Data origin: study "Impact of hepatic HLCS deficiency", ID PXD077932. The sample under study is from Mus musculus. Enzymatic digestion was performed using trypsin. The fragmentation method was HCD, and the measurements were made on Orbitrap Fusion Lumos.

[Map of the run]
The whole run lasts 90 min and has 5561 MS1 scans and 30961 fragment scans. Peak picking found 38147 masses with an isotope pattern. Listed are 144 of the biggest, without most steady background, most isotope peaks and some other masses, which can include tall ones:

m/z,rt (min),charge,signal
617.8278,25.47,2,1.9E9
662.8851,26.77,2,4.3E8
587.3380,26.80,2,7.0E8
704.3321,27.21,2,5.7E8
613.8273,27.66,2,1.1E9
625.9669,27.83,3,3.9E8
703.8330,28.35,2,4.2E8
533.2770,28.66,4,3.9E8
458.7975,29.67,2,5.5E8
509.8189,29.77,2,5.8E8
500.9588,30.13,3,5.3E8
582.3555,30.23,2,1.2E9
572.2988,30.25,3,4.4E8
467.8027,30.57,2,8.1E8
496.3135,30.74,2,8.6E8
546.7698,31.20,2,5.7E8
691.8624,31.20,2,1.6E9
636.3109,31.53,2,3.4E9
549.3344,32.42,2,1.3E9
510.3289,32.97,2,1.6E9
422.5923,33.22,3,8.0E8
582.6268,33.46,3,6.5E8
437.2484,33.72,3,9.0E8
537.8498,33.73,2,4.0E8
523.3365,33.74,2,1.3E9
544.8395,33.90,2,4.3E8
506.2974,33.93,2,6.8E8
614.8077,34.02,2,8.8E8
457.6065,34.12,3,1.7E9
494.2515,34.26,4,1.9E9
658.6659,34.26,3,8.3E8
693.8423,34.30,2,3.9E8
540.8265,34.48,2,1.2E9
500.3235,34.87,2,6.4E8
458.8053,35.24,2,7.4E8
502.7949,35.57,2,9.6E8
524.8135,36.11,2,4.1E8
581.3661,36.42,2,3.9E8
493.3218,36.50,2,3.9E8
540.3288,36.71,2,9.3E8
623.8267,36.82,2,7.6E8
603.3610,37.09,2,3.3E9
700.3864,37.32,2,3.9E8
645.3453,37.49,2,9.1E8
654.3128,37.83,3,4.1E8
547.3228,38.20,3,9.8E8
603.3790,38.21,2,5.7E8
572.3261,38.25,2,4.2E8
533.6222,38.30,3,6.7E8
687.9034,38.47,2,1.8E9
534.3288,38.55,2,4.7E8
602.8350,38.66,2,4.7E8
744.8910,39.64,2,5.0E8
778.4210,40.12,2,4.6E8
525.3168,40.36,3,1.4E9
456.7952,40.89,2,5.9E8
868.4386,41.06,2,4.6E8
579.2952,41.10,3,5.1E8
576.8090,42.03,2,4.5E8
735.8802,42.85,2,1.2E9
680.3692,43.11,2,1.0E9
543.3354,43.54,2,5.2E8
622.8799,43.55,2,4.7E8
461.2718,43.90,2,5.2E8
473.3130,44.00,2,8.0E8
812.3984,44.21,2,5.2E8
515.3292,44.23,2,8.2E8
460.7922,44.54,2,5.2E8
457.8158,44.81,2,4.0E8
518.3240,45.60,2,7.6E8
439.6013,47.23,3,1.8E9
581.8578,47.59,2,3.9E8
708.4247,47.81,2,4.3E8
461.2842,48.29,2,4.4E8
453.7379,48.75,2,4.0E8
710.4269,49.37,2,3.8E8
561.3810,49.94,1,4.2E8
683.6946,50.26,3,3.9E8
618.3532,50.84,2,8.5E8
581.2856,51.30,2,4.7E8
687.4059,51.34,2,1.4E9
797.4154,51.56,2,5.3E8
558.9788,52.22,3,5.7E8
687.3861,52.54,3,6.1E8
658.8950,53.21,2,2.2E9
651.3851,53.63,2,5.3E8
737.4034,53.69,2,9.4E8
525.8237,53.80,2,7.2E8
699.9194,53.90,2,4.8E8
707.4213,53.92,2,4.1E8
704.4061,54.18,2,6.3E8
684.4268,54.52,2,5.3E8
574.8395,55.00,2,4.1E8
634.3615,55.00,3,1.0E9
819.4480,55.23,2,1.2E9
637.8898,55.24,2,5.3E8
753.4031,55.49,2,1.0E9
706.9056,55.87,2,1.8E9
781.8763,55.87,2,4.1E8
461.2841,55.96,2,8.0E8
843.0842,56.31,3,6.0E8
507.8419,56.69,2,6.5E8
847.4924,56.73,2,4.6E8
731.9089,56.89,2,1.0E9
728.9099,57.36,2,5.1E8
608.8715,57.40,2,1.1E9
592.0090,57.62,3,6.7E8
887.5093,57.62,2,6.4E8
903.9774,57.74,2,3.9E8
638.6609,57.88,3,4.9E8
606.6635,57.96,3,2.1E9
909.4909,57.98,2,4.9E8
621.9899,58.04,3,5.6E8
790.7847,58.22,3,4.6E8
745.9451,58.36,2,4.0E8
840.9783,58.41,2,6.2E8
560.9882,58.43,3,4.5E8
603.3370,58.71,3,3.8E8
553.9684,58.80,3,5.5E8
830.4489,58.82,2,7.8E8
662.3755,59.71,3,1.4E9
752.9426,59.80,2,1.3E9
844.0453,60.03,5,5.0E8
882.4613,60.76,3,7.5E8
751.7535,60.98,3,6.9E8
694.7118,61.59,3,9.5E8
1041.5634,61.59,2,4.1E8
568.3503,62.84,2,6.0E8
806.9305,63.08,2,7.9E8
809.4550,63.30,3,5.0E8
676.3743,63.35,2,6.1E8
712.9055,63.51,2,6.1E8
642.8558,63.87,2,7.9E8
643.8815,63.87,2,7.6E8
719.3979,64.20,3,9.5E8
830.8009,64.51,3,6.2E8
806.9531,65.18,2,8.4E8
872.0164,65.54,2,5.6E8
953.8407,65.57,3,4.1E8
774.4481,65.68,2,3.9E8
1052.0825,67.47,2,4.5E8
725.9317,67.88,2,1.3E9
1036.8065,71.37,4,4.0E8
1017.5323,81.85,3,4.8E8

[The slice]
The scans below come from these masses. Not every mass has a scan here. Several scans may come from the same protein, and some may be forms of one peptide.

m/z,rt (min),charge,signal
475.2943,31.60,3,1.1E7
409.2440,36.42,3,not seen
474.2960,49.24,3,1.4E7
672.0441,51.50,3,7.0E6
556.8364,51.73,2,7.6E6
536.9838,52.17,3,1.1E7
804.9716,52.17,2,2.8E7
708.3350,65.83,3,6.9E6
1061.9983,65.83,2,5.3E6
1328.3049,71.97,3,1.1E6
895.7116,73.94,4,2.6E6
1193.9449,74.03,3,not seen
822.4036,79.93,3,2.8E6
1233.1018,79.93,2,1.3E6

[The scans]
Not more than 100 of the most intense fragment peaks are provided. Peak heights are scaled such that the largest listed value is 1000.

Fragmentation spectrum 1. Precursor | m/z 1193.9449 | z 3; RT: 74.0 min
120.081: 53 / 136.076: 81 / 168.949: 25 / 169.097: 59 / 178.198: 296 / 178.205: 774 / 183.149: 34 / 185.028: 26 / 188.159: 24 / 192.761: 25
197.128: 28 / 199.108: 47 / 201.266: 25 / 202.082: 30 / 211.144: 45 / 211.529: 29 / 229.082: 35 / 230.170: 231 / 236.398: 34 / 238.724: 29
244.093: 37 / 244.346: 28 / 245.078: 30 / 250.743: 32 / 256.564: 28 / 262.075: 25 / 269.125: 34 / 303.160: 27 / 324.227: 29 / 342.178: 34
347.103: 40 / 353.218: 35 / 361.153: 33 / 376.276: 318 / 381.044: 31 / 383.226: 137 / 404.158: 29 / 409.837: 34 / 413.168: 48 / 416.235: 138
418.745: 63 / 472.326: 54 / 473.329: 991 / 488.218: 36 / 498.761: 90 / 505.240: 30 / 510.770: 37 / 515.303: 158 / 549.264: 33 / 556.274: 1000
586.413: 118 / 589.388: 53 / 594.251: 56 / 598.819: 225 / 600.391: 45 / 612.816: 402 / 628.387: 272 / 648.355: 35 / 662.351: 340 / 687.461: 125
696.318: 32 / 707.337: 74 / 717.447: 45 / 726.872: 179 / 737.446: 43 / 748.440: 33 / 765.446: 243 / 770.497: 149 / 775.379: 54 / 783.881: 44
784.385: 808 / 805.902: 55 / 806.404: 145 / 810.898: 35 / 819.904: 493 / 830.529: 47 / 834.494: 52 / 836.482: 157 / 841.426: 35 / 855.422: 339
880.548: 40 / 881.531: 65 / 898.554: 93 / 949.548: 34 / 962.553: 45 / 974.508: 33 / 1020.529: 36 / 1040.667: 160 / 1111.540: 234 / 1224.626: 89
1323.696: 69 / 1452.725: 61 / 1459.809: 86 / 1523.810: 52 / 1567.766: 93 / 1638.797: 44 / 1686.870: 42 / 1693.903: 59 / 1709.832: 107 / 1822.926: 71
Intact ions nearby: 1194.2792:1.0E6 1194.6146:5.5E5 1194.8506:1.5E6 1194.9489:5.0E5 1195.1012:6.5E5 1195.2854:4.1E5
Annotation: 556.274 b8++, 473.329 y2, 784.385 b12++, 819.904 b13++, 612.816 b9++, 662.351 b10++, 855.422 b14++, 376.276 y1, 628.387 b4, 765.446 b5, 1111.540 b8, 230.170 cleaved tag, 726.872 b11++, 515.303 b3, 836.482 b6, 770.497 y5-CH4SO, 416.235 b2, 383.226 b5++, 687.461 y4, 586.413 y3, 1709.832 b14, 1567.766 b12, 898.554 y6-CH4SO, 498.761 b7++, 1224.626 b9, 1459.809 y11-CH4SO, 136.076 immonium Y, 1822.926 b15, 1323.696 b10, 418.745 b6++, 1452.725 b11, 1693.903 y13-CH4SO, 775.379 b12-H2O++, 834.494 y5, 1523.810 y11, 962.553 y6, 600.391 a4, 211.144 internal-LP, 1638.797 b13, 737.446 a5, 1686.870 y12, 347.103 internal-AC(+57.02)D, 488.218 internal-C(+57.02)DIV, 810.898 b13-H2O++, 183.149 internal-LP-CO, 342.178 internal-NNI, 245.078 internal-ED, 505.240 internal-YNNI
Proposed sequence: (+229.16)-ADVIHAC(+57.02)DIVEDAAIAYGYNNIQM(+15.99)TLPK(+229.16) (firm, 99%)
Source protein: Phenylalanine--tRNA ligase beta subunit (Farsb, Q9WUA2)

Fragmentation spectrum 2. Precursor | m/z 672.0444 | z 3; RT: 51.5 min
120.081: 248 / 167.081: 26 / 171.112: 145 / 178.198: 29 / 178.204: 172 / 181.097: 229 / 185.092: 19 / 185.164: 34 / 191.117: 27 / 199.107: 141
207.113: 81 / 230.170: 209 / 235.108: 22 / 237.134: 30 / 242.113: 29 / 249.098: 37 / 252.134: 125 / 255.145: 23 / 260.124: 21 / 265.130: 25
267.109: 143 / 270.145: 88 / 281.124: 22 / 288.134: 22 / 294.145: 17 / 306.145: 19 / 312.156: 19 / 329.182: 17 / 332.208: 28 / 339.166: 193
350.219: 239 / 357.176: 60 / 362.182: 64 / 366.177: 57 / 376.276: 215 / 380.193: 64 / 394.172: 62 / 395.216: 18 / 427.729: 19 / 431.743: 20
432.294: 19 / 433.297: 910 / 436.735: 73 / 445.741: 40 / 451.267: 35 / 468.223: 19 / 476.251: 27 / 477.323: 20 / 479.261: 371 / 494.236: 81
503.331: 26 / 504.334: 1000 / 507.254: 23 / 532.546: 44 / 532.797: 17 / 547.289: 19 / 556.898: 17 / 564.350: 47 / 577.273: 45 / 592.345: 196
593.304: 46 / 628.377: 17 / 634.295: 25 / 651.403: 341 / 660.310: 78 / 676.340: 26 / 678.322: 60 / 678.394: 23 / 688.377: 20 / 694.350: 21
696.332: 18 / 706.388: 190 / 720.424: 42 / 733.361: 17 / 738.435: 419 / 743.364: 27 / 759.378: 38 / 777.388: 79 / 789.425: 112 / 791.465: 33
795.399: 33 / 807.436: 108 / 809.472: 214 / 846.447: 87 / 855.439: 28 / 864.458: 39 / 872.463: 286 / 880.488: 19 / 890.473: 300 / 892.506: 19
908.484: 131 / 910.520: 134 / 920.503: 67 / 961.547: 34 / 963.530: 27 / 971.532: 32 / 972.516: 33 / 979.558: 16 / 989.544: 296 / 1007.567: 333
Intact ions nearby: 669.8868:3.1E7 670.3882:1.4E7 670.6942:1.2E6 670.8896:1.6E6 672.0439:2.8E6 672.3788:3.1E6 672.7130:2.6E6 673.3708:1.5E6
Annotation: 504.334 y3, 433.297 y2, 738.435 y5, 479.261 b4, 651.403 y4, 1007.567 p++, 890.473 b8-H2O, 989.544 b9-H2O, 120.081 immonium F, 350.219 b3, 181.097 internal-PT-H2O, 376.276 y1, 809.472 y6, 230.170 cleaved tag, 592.345 b5, 339.166 internal-ELN-H2O, 706.388 b6, 171.112 internal-PT-CO, 267.109 internal-HE, 199.107 internal-PT, 910.520 y7, 908.484 b8, 252.134 internal-PTA-H2O, 789.425 b7-H2O, 807.436 b7, 270.145 internal-PTA, 207.113 internal-SF-CO, 494.236 internal-HELN, 380.193 internal-HEL, 362.182 internal-HEL-H2O, 357.176 internal-ELN, 366.177 internal-VHE, 564.350 a5, 720.424 y5-H2O, 445.741 b8-H2O++, 249.098 internal-HE-H2O, 451.267 a4, 185.164 a2, 791.465 y6-H2O, 237.134 internal-VH, 242.113 internal-TAS-H2O, 332.208 b3-H2O, 678.394 a6, 288.134 internal-ASF-H2O, 235.108 internal-SF, 260.124 internal-TAS, 688.377 b6-H2O, 306.145 internal-ASF, 880.488 a8, 892.506 y7-H2O, 395.216 b7-H2O++, 329.182 internal-LNT
Proposed sequence: IVHELNTTVPTASFAGK(+229.16) (firm, 99%)
Source protein: Protein MIX23 (Mix23, Q8R3Q6)

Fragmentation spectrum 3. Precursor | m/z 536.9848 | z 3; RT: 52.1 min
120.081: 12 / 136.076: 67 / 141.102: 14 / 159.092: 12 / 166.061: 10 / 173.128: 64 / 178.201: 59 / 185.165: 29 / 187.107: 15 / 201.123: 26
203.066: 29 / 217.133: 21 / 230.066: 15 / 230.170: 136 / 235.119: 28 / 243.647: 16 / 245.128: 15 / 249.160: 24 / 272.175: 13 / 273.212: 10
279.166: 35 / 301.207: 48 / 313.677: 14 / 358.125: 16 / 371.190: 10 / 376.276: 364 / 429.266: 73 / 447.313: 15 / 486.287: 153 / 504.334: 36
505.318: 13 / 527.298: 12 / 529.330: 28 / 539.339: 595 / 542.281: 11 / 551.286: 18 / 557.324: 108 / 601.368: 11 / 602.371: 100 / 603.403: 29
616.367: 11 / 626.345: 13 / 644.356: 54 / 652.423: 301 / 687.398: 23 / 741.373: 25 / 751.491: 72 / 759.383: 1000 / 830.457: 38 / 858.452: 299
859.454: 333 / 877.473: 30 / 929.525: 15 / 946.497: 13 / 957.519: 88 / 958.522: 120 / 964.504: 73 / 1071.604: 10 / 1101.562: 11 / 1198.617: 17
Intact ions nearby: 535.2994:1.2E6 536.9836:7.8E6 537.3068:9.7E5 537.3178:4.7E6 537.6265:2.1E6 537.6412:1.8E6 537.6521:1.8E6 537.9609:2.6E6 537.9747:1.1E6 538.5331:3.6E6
Annotation: 759.383 b6, 539.339 y2, 376.276 y1, 652.423 y3, 858.452 b7, 486.287 b3, 230.170 cleaved tag, 557.324 b4, 957.519 b8, 429.266 b2, 751.491 y4, 136.076 immonium Y, 644.356 b5, 301.207 b1, 830.457 a7, 203.066 internal-SD, 529.330 a4, 741.373 b6-H2O, 929.525 a8, 626.345 b5-H2O, 273.212 a1
Proposed sequence: (+229.16)-AQGASDVVLYK(+229.16) (firm, 99%)
Source protein: Phenylalanine--tRNA ligase beta subunit (Farsb, Q9WUA2)

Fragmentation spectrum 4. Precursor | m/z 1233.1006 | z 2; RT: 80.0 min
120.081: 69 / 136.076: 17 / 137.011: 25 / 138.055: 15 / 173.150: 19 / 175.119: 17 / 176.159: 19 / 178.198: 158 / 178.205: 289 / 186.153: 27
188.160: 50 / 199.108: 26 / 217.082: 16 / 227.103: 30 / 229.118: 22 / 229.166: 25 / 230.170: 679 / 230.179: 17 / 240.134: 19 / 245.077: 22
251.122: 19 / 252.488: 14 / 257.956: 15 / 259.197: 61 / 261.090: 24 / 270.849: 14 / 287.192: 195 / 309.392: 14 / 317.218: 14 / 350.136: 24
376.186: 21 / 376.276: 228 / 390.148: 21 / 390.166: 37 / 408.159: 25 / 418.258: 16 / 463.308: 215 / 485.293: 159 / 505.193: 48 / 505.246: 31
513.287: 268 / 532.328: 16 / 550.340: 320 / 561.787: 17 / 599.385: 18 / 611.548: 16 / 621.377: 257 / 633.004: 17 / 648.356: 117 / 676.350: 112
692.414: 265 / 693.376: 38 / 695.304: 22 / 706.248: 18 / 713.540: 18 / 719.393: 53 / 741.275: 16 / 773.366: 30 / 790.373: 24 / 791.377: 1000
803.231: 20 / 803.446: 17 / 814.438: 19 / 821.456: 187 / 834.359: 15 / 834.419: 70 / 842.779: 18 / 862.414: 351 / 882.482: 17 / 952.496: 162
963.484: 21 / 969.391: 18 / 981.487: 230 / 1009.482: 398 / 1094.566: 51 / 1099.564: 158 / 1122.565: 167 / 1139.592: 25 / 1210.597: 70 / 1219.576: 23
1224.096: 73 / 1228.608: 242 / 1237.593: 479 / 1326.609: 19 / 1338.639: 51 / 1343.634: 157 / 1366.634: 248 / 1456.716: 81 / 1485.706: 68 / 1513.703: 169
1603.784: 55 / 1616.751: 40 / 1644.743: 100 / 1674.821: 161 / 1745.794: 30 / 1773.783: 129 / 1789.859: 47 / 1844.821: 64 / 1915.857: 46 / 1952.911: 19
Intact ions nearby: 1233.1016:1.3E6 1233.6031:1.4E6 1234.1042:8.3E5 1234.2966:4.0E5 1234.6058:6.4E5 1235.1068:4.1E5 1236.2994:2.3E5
Annotation: 791.377 b5, 230.170 cleaved tag, 1237.593 b9, 1009.482 b7, 862.414 b6, 550.340 y3, 513.287 b3, 692.414 y5, 621.377 y4, 1366.634 b10, 1228.608 y9, 981.487 a7, 376.276 y1, 463.308 y2, 287.192 b1, 821.456 y6, 1513.703 b11, 1122.565 b8, 952.496 y7, 1674.821 y13, 485.293 a3, 1099.564 y8, 1343.634 y10, 1773.783 b13, 648.356 a4, 676.350 b4, 1644.743 b12, 1456.716 y11, 1224.096 p-H2O++, 1210.597 y9-H2O, 834.419 a6, 120.081 immonium F, 1485.706 a11, 1844.821 b14, 259.197 a1, 1603.784 y12, 1338.639 a10, 1094.566 a8, 505.193 internal-PEYD, 1789.859 y14, 1915.857 b15, 1616.751 a12, 390.166 internal-PEY, 1745.794 a13, 227.103 internal-PE, 773.366 b5-H2O, 199.108 internal-PE-CO, 408.159 internal-EFM, 261.090 internal-ME, 350.136 internal-YDA, 1219.576 b9-H2O, 245.077 internal-DE, 229.118 internal-LD, 390.148 internal-EFM-H2O, 376.186 internal-FLD, 1326.609 y10-NH3, 1952.911 y15, 136.076 immonium Y, 803.446 y6-H2O, 532.328 y3-H2O, 217.082 internal-DE-CO
Proposed sequence: (+229.16)-GPEYDAFLDEFMEAASSK(+229.16) (firm, 99%)
Source protein: NADP-dependent malic enzyme (Me1, P06801)

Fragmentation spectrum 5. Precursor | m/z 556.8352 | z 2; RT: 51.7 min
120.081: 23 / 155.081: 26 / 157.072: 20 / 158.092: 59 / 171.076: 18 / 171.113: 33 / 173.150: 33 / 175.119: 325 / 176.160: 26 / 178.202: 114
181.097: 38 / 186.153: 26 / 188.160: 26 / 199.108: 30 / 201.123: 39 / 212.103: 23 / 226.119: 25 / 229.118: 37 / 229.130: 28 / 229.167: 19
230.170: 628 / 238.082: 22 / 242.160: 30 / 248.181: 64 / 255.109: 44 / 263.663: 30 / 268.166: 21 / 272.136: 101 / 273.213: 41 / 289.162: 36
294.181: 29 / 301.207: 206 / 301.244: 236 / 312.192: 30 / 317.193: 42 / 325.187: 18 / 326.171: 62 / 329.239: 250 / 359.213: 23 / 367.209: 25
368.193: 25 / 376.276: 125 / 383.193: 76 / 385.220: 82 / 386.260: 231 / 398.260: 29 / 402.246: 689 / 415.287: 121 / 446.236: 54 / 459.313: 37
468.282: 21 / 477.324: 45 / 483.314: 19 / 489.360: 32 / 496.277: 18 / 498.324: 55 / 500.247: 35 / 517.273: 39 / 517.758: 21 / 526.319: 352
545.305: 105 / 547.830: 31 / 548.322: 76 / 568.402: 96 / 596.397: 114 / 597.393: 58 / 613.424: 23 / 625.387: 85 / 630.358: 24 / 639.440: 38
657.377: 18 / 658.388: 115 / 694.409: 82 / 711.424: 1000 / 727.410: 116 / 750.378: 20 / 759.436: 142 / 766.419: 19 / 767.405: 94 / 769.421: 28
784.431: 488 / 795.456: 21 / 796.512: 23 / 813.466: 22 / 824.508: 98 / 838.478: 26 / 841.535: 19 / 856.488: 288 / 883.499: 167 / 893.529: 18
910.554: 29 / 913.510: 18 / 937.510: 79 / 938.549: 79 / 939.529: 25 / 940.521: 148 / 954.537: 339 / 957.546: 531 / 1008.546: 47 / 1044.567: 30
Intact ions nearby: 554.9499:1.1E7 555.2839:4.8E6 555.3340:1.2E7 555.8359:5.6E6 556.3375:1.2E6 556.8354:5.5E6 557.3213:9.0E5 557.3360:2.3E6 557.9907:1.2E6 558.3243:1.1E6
Annotation: 711.424 b5, 402.246 y3, 230.170 cleaved tag, 784.431 y7, 175.119 y1, 329.239 b1, 301.244 a1, 386.260 b2, 727.410 y6, 596.397 b4, 272.136 y2-NH3, 824.508 b6, 568.402 a4, 767.405 y7-NH3, 385.220 y3-NH3, 938.549 b7, 383.193 internal-GPLD, 548.322 p-NH3++, 326.171 internal-PLD, 158.092 y1-NH3, 517.273 y4, 201.123 internal-LD-CO, 229.118 internal-LD, 289.162 y2, 500.247 y4-NH3, 547.830 p-H2O++, 910.554 a7, 155.081 internal-GP, 630.358 y5, 796.512 a6, 268.166 internal-GPL, 483.314 b3, 766.419 y7-H2O
Proposed sequence: (+229.16)-VGPLDLNR (firm, 99%)
Source protein: Epididymis-specific alpha-mannosidase (Man2b2, O54782)

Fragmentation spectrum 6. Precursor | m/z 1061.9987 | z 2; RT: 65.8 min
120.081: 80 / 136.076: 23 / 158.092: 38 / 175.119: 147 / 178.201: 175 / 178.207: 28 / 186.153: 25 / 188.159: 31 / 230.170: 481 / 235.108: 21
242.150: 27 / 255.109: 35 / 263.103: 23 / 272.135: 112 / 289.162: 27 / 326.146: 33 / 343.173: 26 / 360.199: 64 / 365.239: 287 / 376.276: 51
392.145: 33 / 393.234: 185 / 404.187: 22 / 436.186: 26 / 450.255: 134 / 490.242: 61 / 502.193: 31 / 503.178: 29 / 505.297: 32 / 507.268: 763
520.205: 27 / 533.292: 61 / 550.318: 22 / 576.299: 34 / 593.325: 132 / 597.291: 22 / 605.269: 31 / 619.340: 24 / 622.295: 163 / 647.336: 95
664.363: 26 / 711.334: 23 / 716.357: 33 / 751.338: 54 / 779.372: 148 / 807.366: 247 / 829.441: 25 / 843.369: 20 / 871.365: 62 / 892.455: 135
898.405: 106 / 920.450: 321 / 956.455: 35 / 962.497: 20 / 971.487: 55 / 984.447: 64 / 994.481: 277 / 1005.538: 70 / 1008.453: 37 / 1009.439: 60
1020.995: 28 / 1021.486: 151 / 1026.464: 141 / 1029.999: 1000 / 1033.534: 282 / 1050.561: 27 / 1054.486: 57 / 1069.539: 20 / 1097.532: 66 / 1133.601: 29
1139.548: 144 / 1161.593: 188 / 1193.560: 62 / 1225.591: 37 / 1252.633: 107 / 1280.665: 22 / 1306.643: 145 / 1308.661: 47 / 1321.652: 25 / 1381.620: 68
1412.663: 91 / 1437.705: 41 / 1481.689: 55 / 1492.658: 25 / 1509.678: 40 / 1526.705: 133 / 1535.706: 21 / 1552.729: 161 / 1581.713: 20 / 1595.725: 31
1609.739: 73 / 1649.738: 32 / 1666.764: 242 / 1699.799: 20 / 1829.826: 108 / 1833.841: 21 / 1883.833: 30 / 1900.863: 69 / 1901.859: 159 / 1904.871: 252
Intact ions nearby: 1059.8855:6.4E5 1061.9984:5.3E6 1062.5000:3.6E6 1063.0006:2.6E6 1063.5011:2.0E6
Annotation: 1029.999 p-CH4SO++, 507.268 y4, 230.170 cleaved tag, 920.450 b6-CH4SO, 365.239 a1, 1033.534 b7-CH4SO, 807.366 b5-CH4SO, 1666.764 y14-CH4SO, 1161.593 b8-CH4SO, 393.234 b1, 622.295 y5, 1552.729 b11-CH4SO, 175.119 y1, 1139.548 y9, 1026.464 y8, 450.255 b2, 1526.705 y12, 272.135 y2-NH3, 1252.633 y10, 898.405 y7, 647.336 b4-CH4SO, 1412.663 y11, 120.081 immonium F, 1609.739 y13-CH4SO, 1097.532 b7, 984.447 b6, 360.199 y3, 871.365 b5, 490.242 y4-NH3, 533.292 b3-CH4SO, 1009.439 y8-NH3, 751.338 y6, 1308.661 b9-CH4SO, 1437.705 b10-CH4SO, 1509.678 y12-NH3, 158.092 y1-NH3, 1008.453 y8-H2O, 1225.591 b8, 956.455 a6, 392.145 internal-FED, 605.269 y5-NH3, 289.162 y2, 520.205 internal-QFED, 343.173 y3-NH3, 136.076 immonium Y, 711.334 b4, 597.291 b3, 843.369 a5, 1699.799 b12-CH4SO, 1069.539 a7
Proposed sequence: (+229.16)-YGM(+15.99)NC(+57.02)LIQFEDFANR (firm, 99%)
Source protein: NADP-dependent malic enzyme (Me1, P06801)

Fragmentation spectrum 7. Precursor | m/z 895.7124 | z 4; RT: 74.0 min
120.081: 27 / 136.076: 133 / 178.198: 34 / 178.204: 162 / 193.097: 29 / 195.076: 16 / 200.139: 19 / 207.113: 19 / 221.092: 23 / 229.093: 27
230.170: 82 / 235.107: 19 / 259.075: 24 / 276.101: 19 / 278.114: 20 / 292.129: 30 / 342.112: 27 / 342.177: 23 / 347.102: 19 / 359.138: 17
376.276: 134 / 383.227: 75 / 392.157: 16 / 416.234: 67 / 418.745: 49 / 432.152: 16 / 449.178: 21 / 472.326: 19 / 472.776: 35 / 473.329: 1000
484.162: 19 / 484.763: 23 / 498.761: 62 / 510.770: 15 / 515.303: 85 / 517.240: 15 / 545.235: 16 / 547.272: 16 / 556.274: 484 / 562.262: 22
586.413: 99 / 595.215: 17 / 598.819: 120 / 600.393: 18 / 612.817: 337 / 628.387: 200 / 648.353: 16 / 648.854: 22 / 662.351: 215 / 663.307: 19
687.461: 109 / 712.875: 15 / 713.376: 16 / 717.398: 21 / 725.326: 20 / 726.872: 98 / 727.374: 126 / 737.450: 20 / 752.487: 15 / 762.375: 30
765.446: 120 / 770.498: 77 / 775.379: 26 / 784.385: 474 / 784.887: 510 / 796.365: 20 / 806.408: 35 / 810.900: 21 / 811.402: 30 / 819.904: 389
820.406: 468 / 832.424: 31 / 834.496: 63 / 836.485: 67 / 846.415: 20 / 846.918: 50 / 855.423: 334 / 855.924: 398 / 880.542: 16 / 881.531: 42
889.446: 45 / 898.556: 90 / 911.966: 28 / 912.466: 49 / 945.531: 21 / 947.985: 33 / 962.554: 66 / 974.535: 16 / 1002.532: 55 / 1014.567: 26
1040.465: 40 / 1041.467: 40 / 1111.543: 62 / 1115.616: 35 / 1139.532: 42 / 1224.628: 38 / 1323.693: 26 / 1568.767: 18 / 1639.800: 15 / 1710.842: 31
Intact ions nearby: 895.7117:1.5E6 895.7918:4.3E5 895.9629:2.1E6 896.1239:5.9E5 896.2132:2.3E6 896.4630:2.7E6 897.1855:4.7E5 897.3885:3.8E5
Same neutral mass as scan 1, at another charge and at about the same time. Shared peaks include that scan's b13++, b14++, y1, y2, y3, y4, y5 and y6.
Annotation: 473.329 y2, 784.887 b12++ 13C, 556.274 b8++, 784.385 b12++, 820.406 b13++ 13C, 855.924 b14++ 13C, 819.904 b13++, 612.817 b9++, 855.423 b14++, 662.351 b10++, 628.387 b4, 376.276 y1, 136.076 immonium Y, 727.374 b11++ 13C, 765.446 b5, 687.461 y4, 586.413 y3, 726.872 b11++, 898.556 y6-CH4SO, 515.303 b3, 230.170 cleaved tag, 770.498 y5-CH4SO, 383.227 b5++, 836.485 b6, 416.234 b2, 962.554 y6, 834.496 y5, 498.761 b7++, 1111.543 b8, 912.466 b15++ 13C, 418.745 b6++, 1224.628 b9, 472.776 y6-H2O++, 811.402 b13-H2O++ 13C, 292.129 internal-AYG, 193.097 internal-YG-CO, 911.966 b15++, 229.093 internal-NN, 775.379 b12-H2O++, 1323.693 b10, 221.092 internal-YG, 342.177 internal-NNI, 449.178 internal-GYNN, 810.900 b13-H2O++, 945.531 y6-NH3, 846.415 b14-H2O++, 278.114 internal-YN, 737.450 a5, 207.113 internal-AY-CO, 276.101 internal-QM(+15.99), 235.107 internal-AY, 347.102 internal-AC(+57.02)D, 484.162 internal-HAC(+57.02)D, 600.393 a4, 392.157 internal-YNN, 547.272 b8-H2O++
Proposed sequence: (+229.16)-ADVIHAC(+57.02)DIVEDAAIAYGYNNIQM(+15.99)TLPK(+229.16) (firm, 99%)
Source protein: Phenylalanine--tRNA ligase beta subunit (Farsb, Q9WUA2)

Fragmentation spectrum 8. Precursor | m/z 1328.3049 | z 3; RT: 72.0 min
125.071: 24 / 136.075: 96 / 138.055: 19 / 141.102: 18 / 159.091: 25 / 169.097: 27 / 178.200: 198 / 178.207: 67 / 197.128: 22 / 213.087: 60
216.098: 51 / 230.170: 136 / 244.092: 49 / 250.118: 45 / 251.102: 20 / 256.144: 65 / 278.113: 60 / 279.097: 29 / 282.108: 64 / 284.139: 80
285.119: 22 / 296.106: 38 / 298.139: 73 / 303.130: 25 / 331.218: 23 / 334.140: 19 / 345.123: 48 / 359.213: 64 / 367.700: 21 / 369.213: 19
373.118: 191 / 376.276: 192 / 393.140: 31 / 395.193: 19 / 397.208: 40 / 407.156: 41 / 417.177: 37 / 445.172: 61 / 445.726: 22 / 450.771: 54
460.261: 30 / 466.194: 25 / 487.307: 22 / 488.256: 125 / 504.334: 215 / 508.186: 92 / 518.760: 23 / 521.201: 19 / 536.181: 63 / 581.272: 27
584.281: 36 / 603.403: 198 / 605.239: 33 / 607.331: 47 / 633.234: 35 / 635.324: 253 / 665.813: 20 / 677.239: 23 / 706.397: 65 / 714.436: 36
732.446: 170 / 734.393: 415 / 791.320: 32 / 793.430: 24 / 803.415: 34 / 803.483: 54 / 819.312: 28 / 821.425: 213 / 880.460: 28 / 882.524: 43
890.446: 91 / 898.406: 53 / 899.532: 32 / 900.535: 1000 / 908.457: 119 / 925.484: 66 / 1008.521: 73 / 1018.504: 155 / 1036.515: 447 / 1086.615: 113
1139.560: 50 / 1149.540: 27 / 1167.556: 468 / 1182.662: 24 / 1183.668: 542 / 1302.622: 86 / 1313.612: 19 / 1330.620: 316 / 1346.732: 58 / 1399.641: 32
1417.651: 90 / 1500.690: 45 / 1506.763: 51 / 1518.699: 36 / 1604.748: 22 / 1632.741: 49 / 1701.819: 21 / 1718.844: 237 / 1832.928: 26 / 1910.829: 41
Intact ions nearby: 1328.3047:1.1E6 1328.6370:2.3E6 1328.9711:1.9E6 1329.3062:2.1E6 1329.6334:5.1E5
Annotation: 900.535 y6, 1183.668 y8, 1167.556 b8, 1036.515 b7, 734.393 b4, 1330.620 b9, 635.324 b3, 1718.844 y12, 504.334 y2, 821.425 b5, 603.403 y3, 376.276 y1, 373.118 internal-PDC(+57.02), 732.446 y4, 1018.504 b7-H2O, 230.170 cleaved tag, 488.256 b2, 908.457 b6, 1086.615 y7, 136.075 immonium Y, 890.446 b6-H2O, 1417.651 b10, 1302.622 a9, 284.139 internal-PW, 298.139 internal-PAE, 1008.521 a7, 256.144 internal-PW-CO, 706.397 a4, 359.213 b1, 536.181 internal-PDC(+57.02)Y, 213.087 internal-PD, 278.113 internal-NY, 1346.732 y9, 450.771 y6++, 803.483 y5, 216.098 internal-SQ, 1506.763 y10, 1139.560 a8, 244.092 internal-DQ, 1632.741 b12, 607.331 a3, 250.118 internal-NY-CO, 1500.690 b11-H2O, 882.524 y6-H2O, 407.156 internal-YDQ, 1910.829 b14, 397.208 internal-PAEV, 1518.699 b11, 714.436 y4-H2O, 633.234 internal-PDC(+57.02)YP, 803.415 b5-H2O, 1399.641 b10-H2O, 393.140 internal-NYD, 460.261 a2, 279.097 internal-YD, 880.460 a6, 819.312 internal-PDC(+57.02)YPW, 1149.540 b8-H2O, 169.097 internal-PA, 581.272 internal-PWPAE, 303.130 internal-SSQ, 159.091 immonium W, 466.194 internal-YSTN, 793.430 a5, 331.218 a1, 487.307 y2-NH3, 1604.748 a12, 285.119 internal-SSQ-H2O, 1701.819 y12-NH3, 251.102 internal-YS, 521.201 internal-NYDQ, 141.102 internal-PA-CO
Proposed sequence: (+229.16)-EEFVSSQMYSTNYDQILPDC(+57.02)YPWPAEVQK(+229.16) (firm, 99%)
Source protein: NADP-dependent malic enzyme (Me1, P06801)

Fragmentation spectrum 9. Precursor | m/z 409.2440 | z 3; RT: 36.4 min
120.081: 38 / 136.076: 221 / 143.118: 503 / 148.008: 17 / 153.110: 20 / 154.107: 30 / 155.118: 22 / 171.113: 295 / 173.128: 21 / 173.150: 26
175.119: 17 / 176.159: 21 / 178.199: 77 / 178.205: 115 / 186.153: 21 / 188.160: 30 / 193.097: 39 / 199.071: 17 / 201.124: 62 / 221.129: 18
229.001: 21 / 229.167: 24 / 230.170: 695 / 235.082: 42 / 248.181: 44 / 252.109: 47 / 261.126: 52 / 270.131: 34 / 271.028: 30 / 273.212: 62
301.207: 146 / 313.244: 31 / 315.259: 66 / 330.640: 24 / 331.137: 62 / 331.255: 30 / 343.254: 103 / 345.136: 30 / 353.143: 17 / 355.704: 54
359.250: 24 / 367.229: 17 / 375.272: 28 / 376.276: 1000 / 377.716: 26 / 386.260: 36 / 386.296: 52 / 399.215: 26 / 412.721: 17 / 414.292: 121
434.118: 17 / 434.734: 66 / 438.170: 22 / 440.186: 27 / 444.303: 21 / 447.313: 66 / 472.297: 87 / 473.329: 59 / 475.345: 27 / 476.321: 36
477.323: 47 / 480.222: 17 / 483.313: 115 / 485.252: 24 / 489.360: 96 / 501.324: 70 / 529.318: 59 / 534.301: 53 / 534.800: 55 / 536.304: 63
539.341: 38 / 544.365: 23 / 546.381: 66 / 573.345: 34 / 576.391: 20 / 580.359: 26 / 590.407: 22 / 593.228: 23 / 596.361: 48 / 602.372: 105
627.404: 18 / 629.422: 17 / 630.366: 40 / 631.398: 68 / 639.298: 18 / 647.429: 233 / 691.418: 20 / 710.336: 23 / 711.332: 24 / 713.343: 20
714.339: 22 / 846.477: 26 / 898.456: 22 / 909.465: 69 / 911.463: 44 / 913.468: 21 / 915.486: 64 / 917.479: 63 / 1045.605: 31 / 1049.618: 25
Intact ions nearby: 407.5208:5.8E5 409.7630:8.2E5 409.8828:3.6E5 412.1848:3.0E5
Annotation: 376.276 y1, 230.170 cleaved tag, 136.076 immonium Y, 301.207 b1, 414.292 b2, 483.313 b3-H2O, 602.372 a4, 501.324 b3, 273.212 a1, 473.329 a3, 386.296 a2, 596.361 y3, 630.366 b4, 539.341 y2, 359.250 y1-NH3
Proposed sequence: (+229.16)-AISEGYK(+229.16) (firm, 98%)
Source protein: Cytidine deaminase (Cda, P56389)

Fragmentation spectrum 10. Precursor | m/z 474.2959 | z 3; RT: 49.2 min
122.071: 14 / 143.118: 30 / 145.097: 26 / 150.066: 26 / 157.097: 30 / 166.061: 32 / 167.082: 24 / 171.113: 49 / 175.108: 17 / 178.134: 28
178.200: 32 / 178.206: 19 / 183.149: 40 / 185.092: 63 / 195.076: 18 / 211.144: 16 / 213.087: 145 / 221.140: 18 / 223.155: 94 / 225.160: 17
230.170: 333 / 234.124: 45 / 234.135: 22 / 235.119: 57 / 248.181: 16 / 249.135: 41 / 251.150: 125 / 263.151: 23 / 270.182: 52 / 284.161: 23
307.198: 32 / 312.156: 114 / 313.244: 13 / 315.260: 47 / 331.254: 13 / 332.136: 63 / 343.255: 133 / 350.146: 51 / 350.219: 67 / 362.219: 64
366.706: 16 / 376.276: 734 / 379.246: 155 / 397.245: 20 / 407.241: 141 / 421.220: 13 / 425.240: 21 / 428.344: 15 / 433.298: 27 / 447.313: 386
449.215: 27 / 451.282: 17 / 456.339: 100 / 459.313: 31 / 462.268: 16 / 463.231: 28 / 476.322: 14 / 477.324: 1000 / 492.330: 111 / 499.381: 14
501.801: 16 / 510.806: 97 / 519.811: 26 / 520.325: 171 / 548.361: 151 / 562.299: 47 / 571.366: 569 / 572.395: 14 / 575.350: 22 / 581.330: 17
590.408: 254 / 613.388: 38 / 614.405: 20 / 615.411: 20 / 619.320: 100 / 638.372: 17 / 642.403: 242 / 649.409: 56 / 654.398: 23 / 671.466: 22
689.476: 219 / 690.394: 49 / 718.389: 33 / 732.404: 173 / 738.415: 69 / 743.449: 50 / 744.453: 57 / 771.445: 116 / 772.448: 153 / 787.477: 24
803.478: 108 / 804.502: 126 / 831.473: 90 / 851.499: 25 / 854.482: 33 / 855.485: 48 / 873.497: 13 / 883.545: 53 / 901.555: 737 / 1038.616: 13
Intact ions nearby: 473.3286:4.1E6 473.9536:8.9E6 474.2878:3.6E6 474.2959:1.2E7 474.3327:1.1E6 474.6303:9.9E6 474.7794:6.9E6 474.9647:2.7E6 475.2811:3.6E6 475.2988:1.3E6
Annotation: 477.324 y2, 901.555 y6, 376.276 y1, 230.170 cleaved tag, 590.408 y3, 689.476 y4, 732.404 b7, 520.325 b5, 213.087 internal-PD, 407.241 internal-GVLH, 804.502 y5, 251.150 internal-LH, 312.156 internal-PDV, 492.330 a5, 803.478 a8, 510.806 y7-H2O++, 223.155 internal-LH-CO, 831.473 b8, 350.219 internal-VLH, 185.092 internal-PD-CO, 235.119 internal-HP, 883.545 y6-H2O, 270.182 b3, 350.146 internal-HPD, 171.113 b2, 459.313 y2-H2O, 143.118 a2, 157.097 internal-GV, 463.231 internal-LHPD, 449.215 internal-HPDV, 519.811 y7++, 787.477 y5-NH3, 654.398 y10++, 671.466 y4-H2O, 425.240 internal-PDVI, 451.282 y6++, 366.706 b7++, 572.395 y3-H2O, 1038.616 y7
Proposed sequence: LGVLHPDVITK(+229.16) (firm, 99%)
Source protein: Phenylalanine--tRNA ligase beta subunit (Farsb, Q9WUA2)

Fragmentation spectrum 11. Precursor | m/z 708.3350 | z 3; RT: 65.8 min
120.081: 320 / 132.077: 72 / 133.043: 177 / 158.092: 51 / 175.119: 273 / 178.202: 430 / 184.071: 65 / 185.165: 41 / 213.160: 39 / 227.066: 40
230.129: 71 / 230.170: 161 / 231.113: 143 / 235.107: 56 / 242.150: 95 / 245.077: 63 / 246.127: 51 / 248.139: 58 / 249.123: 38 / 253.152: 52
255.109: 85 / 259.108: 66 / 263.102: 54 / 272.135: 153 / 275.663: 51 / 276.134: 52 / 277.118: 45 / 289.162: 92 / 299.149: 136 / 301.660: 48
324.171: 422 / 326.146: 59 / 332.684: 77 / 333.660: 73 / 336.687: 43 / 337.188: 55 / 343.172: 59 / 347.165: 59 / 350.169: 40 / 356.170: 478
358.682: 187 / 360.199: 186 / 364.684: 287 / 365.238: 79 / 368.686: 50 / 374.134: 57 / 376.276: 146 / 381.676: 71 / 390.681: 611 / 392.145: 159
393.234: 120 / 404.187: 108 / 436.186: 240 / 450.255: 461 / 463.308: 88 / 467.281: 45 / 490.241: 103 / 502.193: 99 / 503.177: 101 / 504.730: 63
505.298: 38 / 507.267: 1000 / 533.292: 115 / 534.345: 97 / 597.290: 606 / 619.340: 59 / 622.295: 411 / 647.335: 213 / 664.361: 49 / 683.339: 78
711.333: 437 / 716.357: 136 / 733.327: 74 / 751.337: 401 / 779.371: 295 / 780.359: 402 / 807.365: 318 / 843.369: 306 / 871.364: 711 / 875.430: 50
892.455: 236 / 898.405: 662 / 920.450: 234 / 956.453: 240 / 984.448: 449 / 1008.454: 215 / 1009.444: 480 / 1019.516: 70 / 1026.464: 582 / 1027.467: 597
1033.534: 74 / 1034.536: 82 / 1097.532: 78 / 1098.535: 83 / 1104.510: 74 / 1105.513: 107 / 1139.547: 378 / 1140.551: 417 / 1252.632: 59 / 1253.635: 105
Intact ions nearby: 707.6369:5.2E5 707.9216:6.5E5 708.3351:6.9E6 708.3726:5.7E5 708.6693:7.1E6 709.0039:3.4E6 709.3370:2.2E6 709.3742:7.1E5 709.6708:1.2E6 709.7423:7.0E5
Same neutral mass as scan 6, in a different charge state and at about the same time. Shared peaks include scan 6's y3, y4, y5, y6, y7, y8, y9 and y10.
Annotation: 507.267 y4, 871.364 b5, 898.405 y7, 597.290 b3, 1027.467 y8 13C, 1026.464 y8, 1009.444 y8-NH3, 450.255 b2, 984.448 b6, 711.333 b4, 1140.551 y9 13C, 622.295 y5, 751.337 y6, 1139.547 y9, 120.081 immonium F, 807.365 b5-CH4SO, 843.369 a5, 175.119 y1, 956.453 a6, 920.450 b6-CH4SO, 1008.454 y8-H2O, 647.335 b4-CH4SO, 360.199 y3, 133.043 immonium C(cam), 230.170 cleaved tag, 392.145 internal-FED, 272.135 y2-NH3, 393.234 b1, 533.292 b3-CH4SO, 490.241 y4-NH3, 242.150 internal-IQ, 289.162 y2, 1098.535 b7 13C, 1034.536 b7-CH4SO 13C, 365.238 a1, 683.339 a4, 1097.532 b7, 1033.534 b7-CH4SO, 733.327 y6-H2O, 259.108 internal-FE-H2O, 504.730 y8-H2O++, 245.077 internal-ED, 1252.632 y10, 343.172 y3-NH3, 248.139 internal-QF-CO, 374.134 internal-FED-H2O, 235.107 internal-DF-CO, 263.102 internal-DF, 276.134 internal-QF, 158.092 y1-NH3, 277.118 internal-FE, 227.066 internal-ED-H2O, 249.123 internal-FE-CO
Proposed sequence: (+229.16)-YGM(+15.99)NC(+57.02)LIQFEDFANR (firm, 99%)
Source protein: NADP-dependent malic enzyme (Me1, P06801)

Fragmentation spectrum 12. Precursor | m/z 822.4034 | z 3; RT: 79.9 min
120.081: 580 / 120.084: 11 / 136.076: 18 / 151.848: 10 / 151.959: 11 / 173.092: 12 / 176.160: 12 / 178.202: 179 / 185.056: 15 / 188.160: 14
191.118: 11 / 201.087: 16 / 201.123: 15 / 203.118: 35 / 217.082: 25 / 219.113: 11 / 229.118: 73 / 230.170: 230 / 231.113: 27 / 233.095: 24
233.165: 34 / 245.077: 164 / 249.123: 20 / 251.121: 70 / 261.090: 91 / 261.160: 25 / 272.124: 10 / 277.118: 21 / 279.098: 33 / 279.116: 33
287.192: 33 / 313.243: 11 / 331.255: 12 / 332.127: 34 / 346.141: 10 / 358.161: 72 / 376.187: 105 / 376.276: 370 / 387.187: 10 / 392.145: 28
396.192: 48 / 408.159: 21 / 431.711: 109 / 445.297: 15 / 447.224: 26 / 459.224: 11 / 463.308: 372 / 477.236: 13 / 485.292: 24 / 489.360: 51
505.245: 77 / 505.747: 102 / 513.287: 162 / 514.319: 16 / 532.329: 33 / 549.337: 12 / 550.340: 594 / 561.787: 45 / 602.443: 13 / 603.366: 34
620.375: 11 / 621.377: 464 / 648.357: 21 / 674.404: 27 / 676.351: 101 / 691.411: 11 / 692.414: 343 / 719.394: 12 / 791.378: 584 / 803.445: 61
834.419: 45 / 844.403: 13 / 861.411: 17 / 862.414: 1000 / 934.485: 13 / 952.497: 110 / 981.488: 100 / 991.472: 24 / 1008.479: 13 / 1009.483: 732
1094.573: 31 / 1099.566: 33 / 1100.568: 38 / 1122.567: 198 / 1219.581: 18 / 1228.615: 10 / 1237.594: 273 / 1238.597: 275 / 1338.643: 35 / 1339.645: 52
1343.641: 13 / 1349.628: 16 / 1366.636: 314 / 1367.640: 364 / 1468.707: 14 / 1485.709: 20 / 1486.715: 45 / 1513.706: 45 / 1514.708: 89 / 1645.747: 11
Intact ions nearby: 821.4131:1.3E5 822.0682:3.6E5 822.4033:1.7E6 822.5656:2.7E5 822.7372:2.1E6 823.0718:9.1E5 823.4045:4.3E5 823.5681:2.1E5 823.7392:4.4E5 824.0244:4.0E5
The same neutral mass as scan 4, at another charge and at about the same time. The peaks in common include scan 4's y2, y3, y4, y5, y7, y8, y9 and y10.
Annotation: 862.414 b6, 1009.483 b7, 550.340 y3, 791.378 b5, 120.081 immonium F, 621.377 y4, 463.308 y2, 376.276 y1, 1367.640 b10 13C, 692.414 y5, 1366.636 b10, 1238.597 b9 13C, 1237.594 b9, 230.170 cleaved tag, 1122.567 b8, 245.077 internal-DE, 513.287 b3, 952.497 y7, 376.187 internal-FLD, 676.351 b4, 981.488 a7, 261.090 internal-ME, 229.118 internal-LD, 358.161 internal-LDE, 251.121 internal-FM-CO, 803.445 y6-H2O, 1339.645 a10 13C, 1513.706 b11, 834.419 a6, 1100.568 y8 13C, 1338.643 a10, 332.127 internal-MEA, 233.165 internal-FL-CO, 603.366 y4-H2O, 1099.566 y8, 279.098 internal-YD, 279.116 internal-FM, 287.192 b1, 532.329 y3-H2O, 1094.573 a8, 392.145 internal-DEF, 674.404 y5-H2O, 447.224 internal-DAFL, 217.082 internal-DE-CO, 261.160 internal-FL, 233.095 internal-ME-CO, 991.472 b7-H2O, 485.292 a3, 277.118 internal-EF, 408.159 internal-EFM, 648.357 a4, 1485.709 a11, 249.123 internal-EF-CO, 1219.581 b9-H2O, 136.076 immonium Y, 201.087 internal-EA, 445.297 y2-H2O, 201.123 internal-LD-CO, 844.403 b6-H2O, 934.485 y7-H2O, 1343.641 y10, 173.092 internal-EA-CO, 191.118 internal-AF-CO, 219.113 internal-AF, 1228.615 y9, 272.124 internal-EAA
Proposed sequence: (+229.16)-GPEYDAFLDEFMEAASSK(+229.16) (firm, 99%)
Source protein: NADP-dependent malic enzyme (Me1, P06801)

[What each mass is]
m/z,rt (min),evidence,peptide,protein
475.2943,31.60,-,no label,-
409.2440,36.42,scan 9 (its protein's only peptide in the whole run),(+229.16)-AISEGYK(+229.16),Cda (rests on one peptide)
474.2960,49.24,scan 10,LGVLHPDVITK(+229.16),Farsb
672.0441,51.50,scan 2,IVHELNTTVPTASFAGK(+229.16),Mix23
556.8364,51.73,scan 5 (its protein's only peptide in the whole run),(+229.16)-VGPLDLNR,Man2b2 (rests on one peptide)
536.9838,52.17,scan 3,(+229.16)-AQGASDVVLYK(+229.16),Farsb
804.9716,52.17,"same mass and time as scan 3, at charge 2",(+229.16)-AQGASDVVLYK(+229.16),Farsb
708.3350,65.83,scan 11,(+229.16)-YGM(+15.99)NC(+57.02)LIQFEDFANR,Me1
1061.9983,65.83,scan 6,(+229.16)-YGM(+15.99)NC(+57.02)LIQFEDFANR,Me1
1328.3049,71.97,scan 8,(+229.16)-EEFVSSQMYSTNYDQILPDC(+57.02)YPWPAEVQK(+229.16),Me1
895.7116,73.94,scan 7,(+229.16)-ADVIHAC(+57.02)DIVEDAAIAYGYNNIQM(+15.99)TLPK(+229.16),Farsb
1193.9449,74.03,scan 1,(+229.16)-ADVIHAC(+57.02)DIVEDAAIAYGYNNIQM(+15.99)TLPK(+229.16),Farsb
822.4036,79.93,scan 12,(+229.16)-GPEYDAFLDEFMEAASSK(+229.16),Me1
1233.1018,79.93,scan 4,(+229.16)-GPEYDAFLDEFMEAASSK(+229.16),Me1

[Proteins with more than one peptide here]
- Scans 1, 3, 7 and 10: 3 peptides of Phenylalanine--tRNA ligase beta subunit (Farsb, Q9WUA2). These scans cover residues 54-64, 356-383 and 561-571 of its 589 residues.
- Scans 4, 6, 8, 11 and 12: 3 peptides of NADP-dependent malic enzyme (Me1, P06801). These scans cover residues 218-250 and 537-565 of its 572 residues.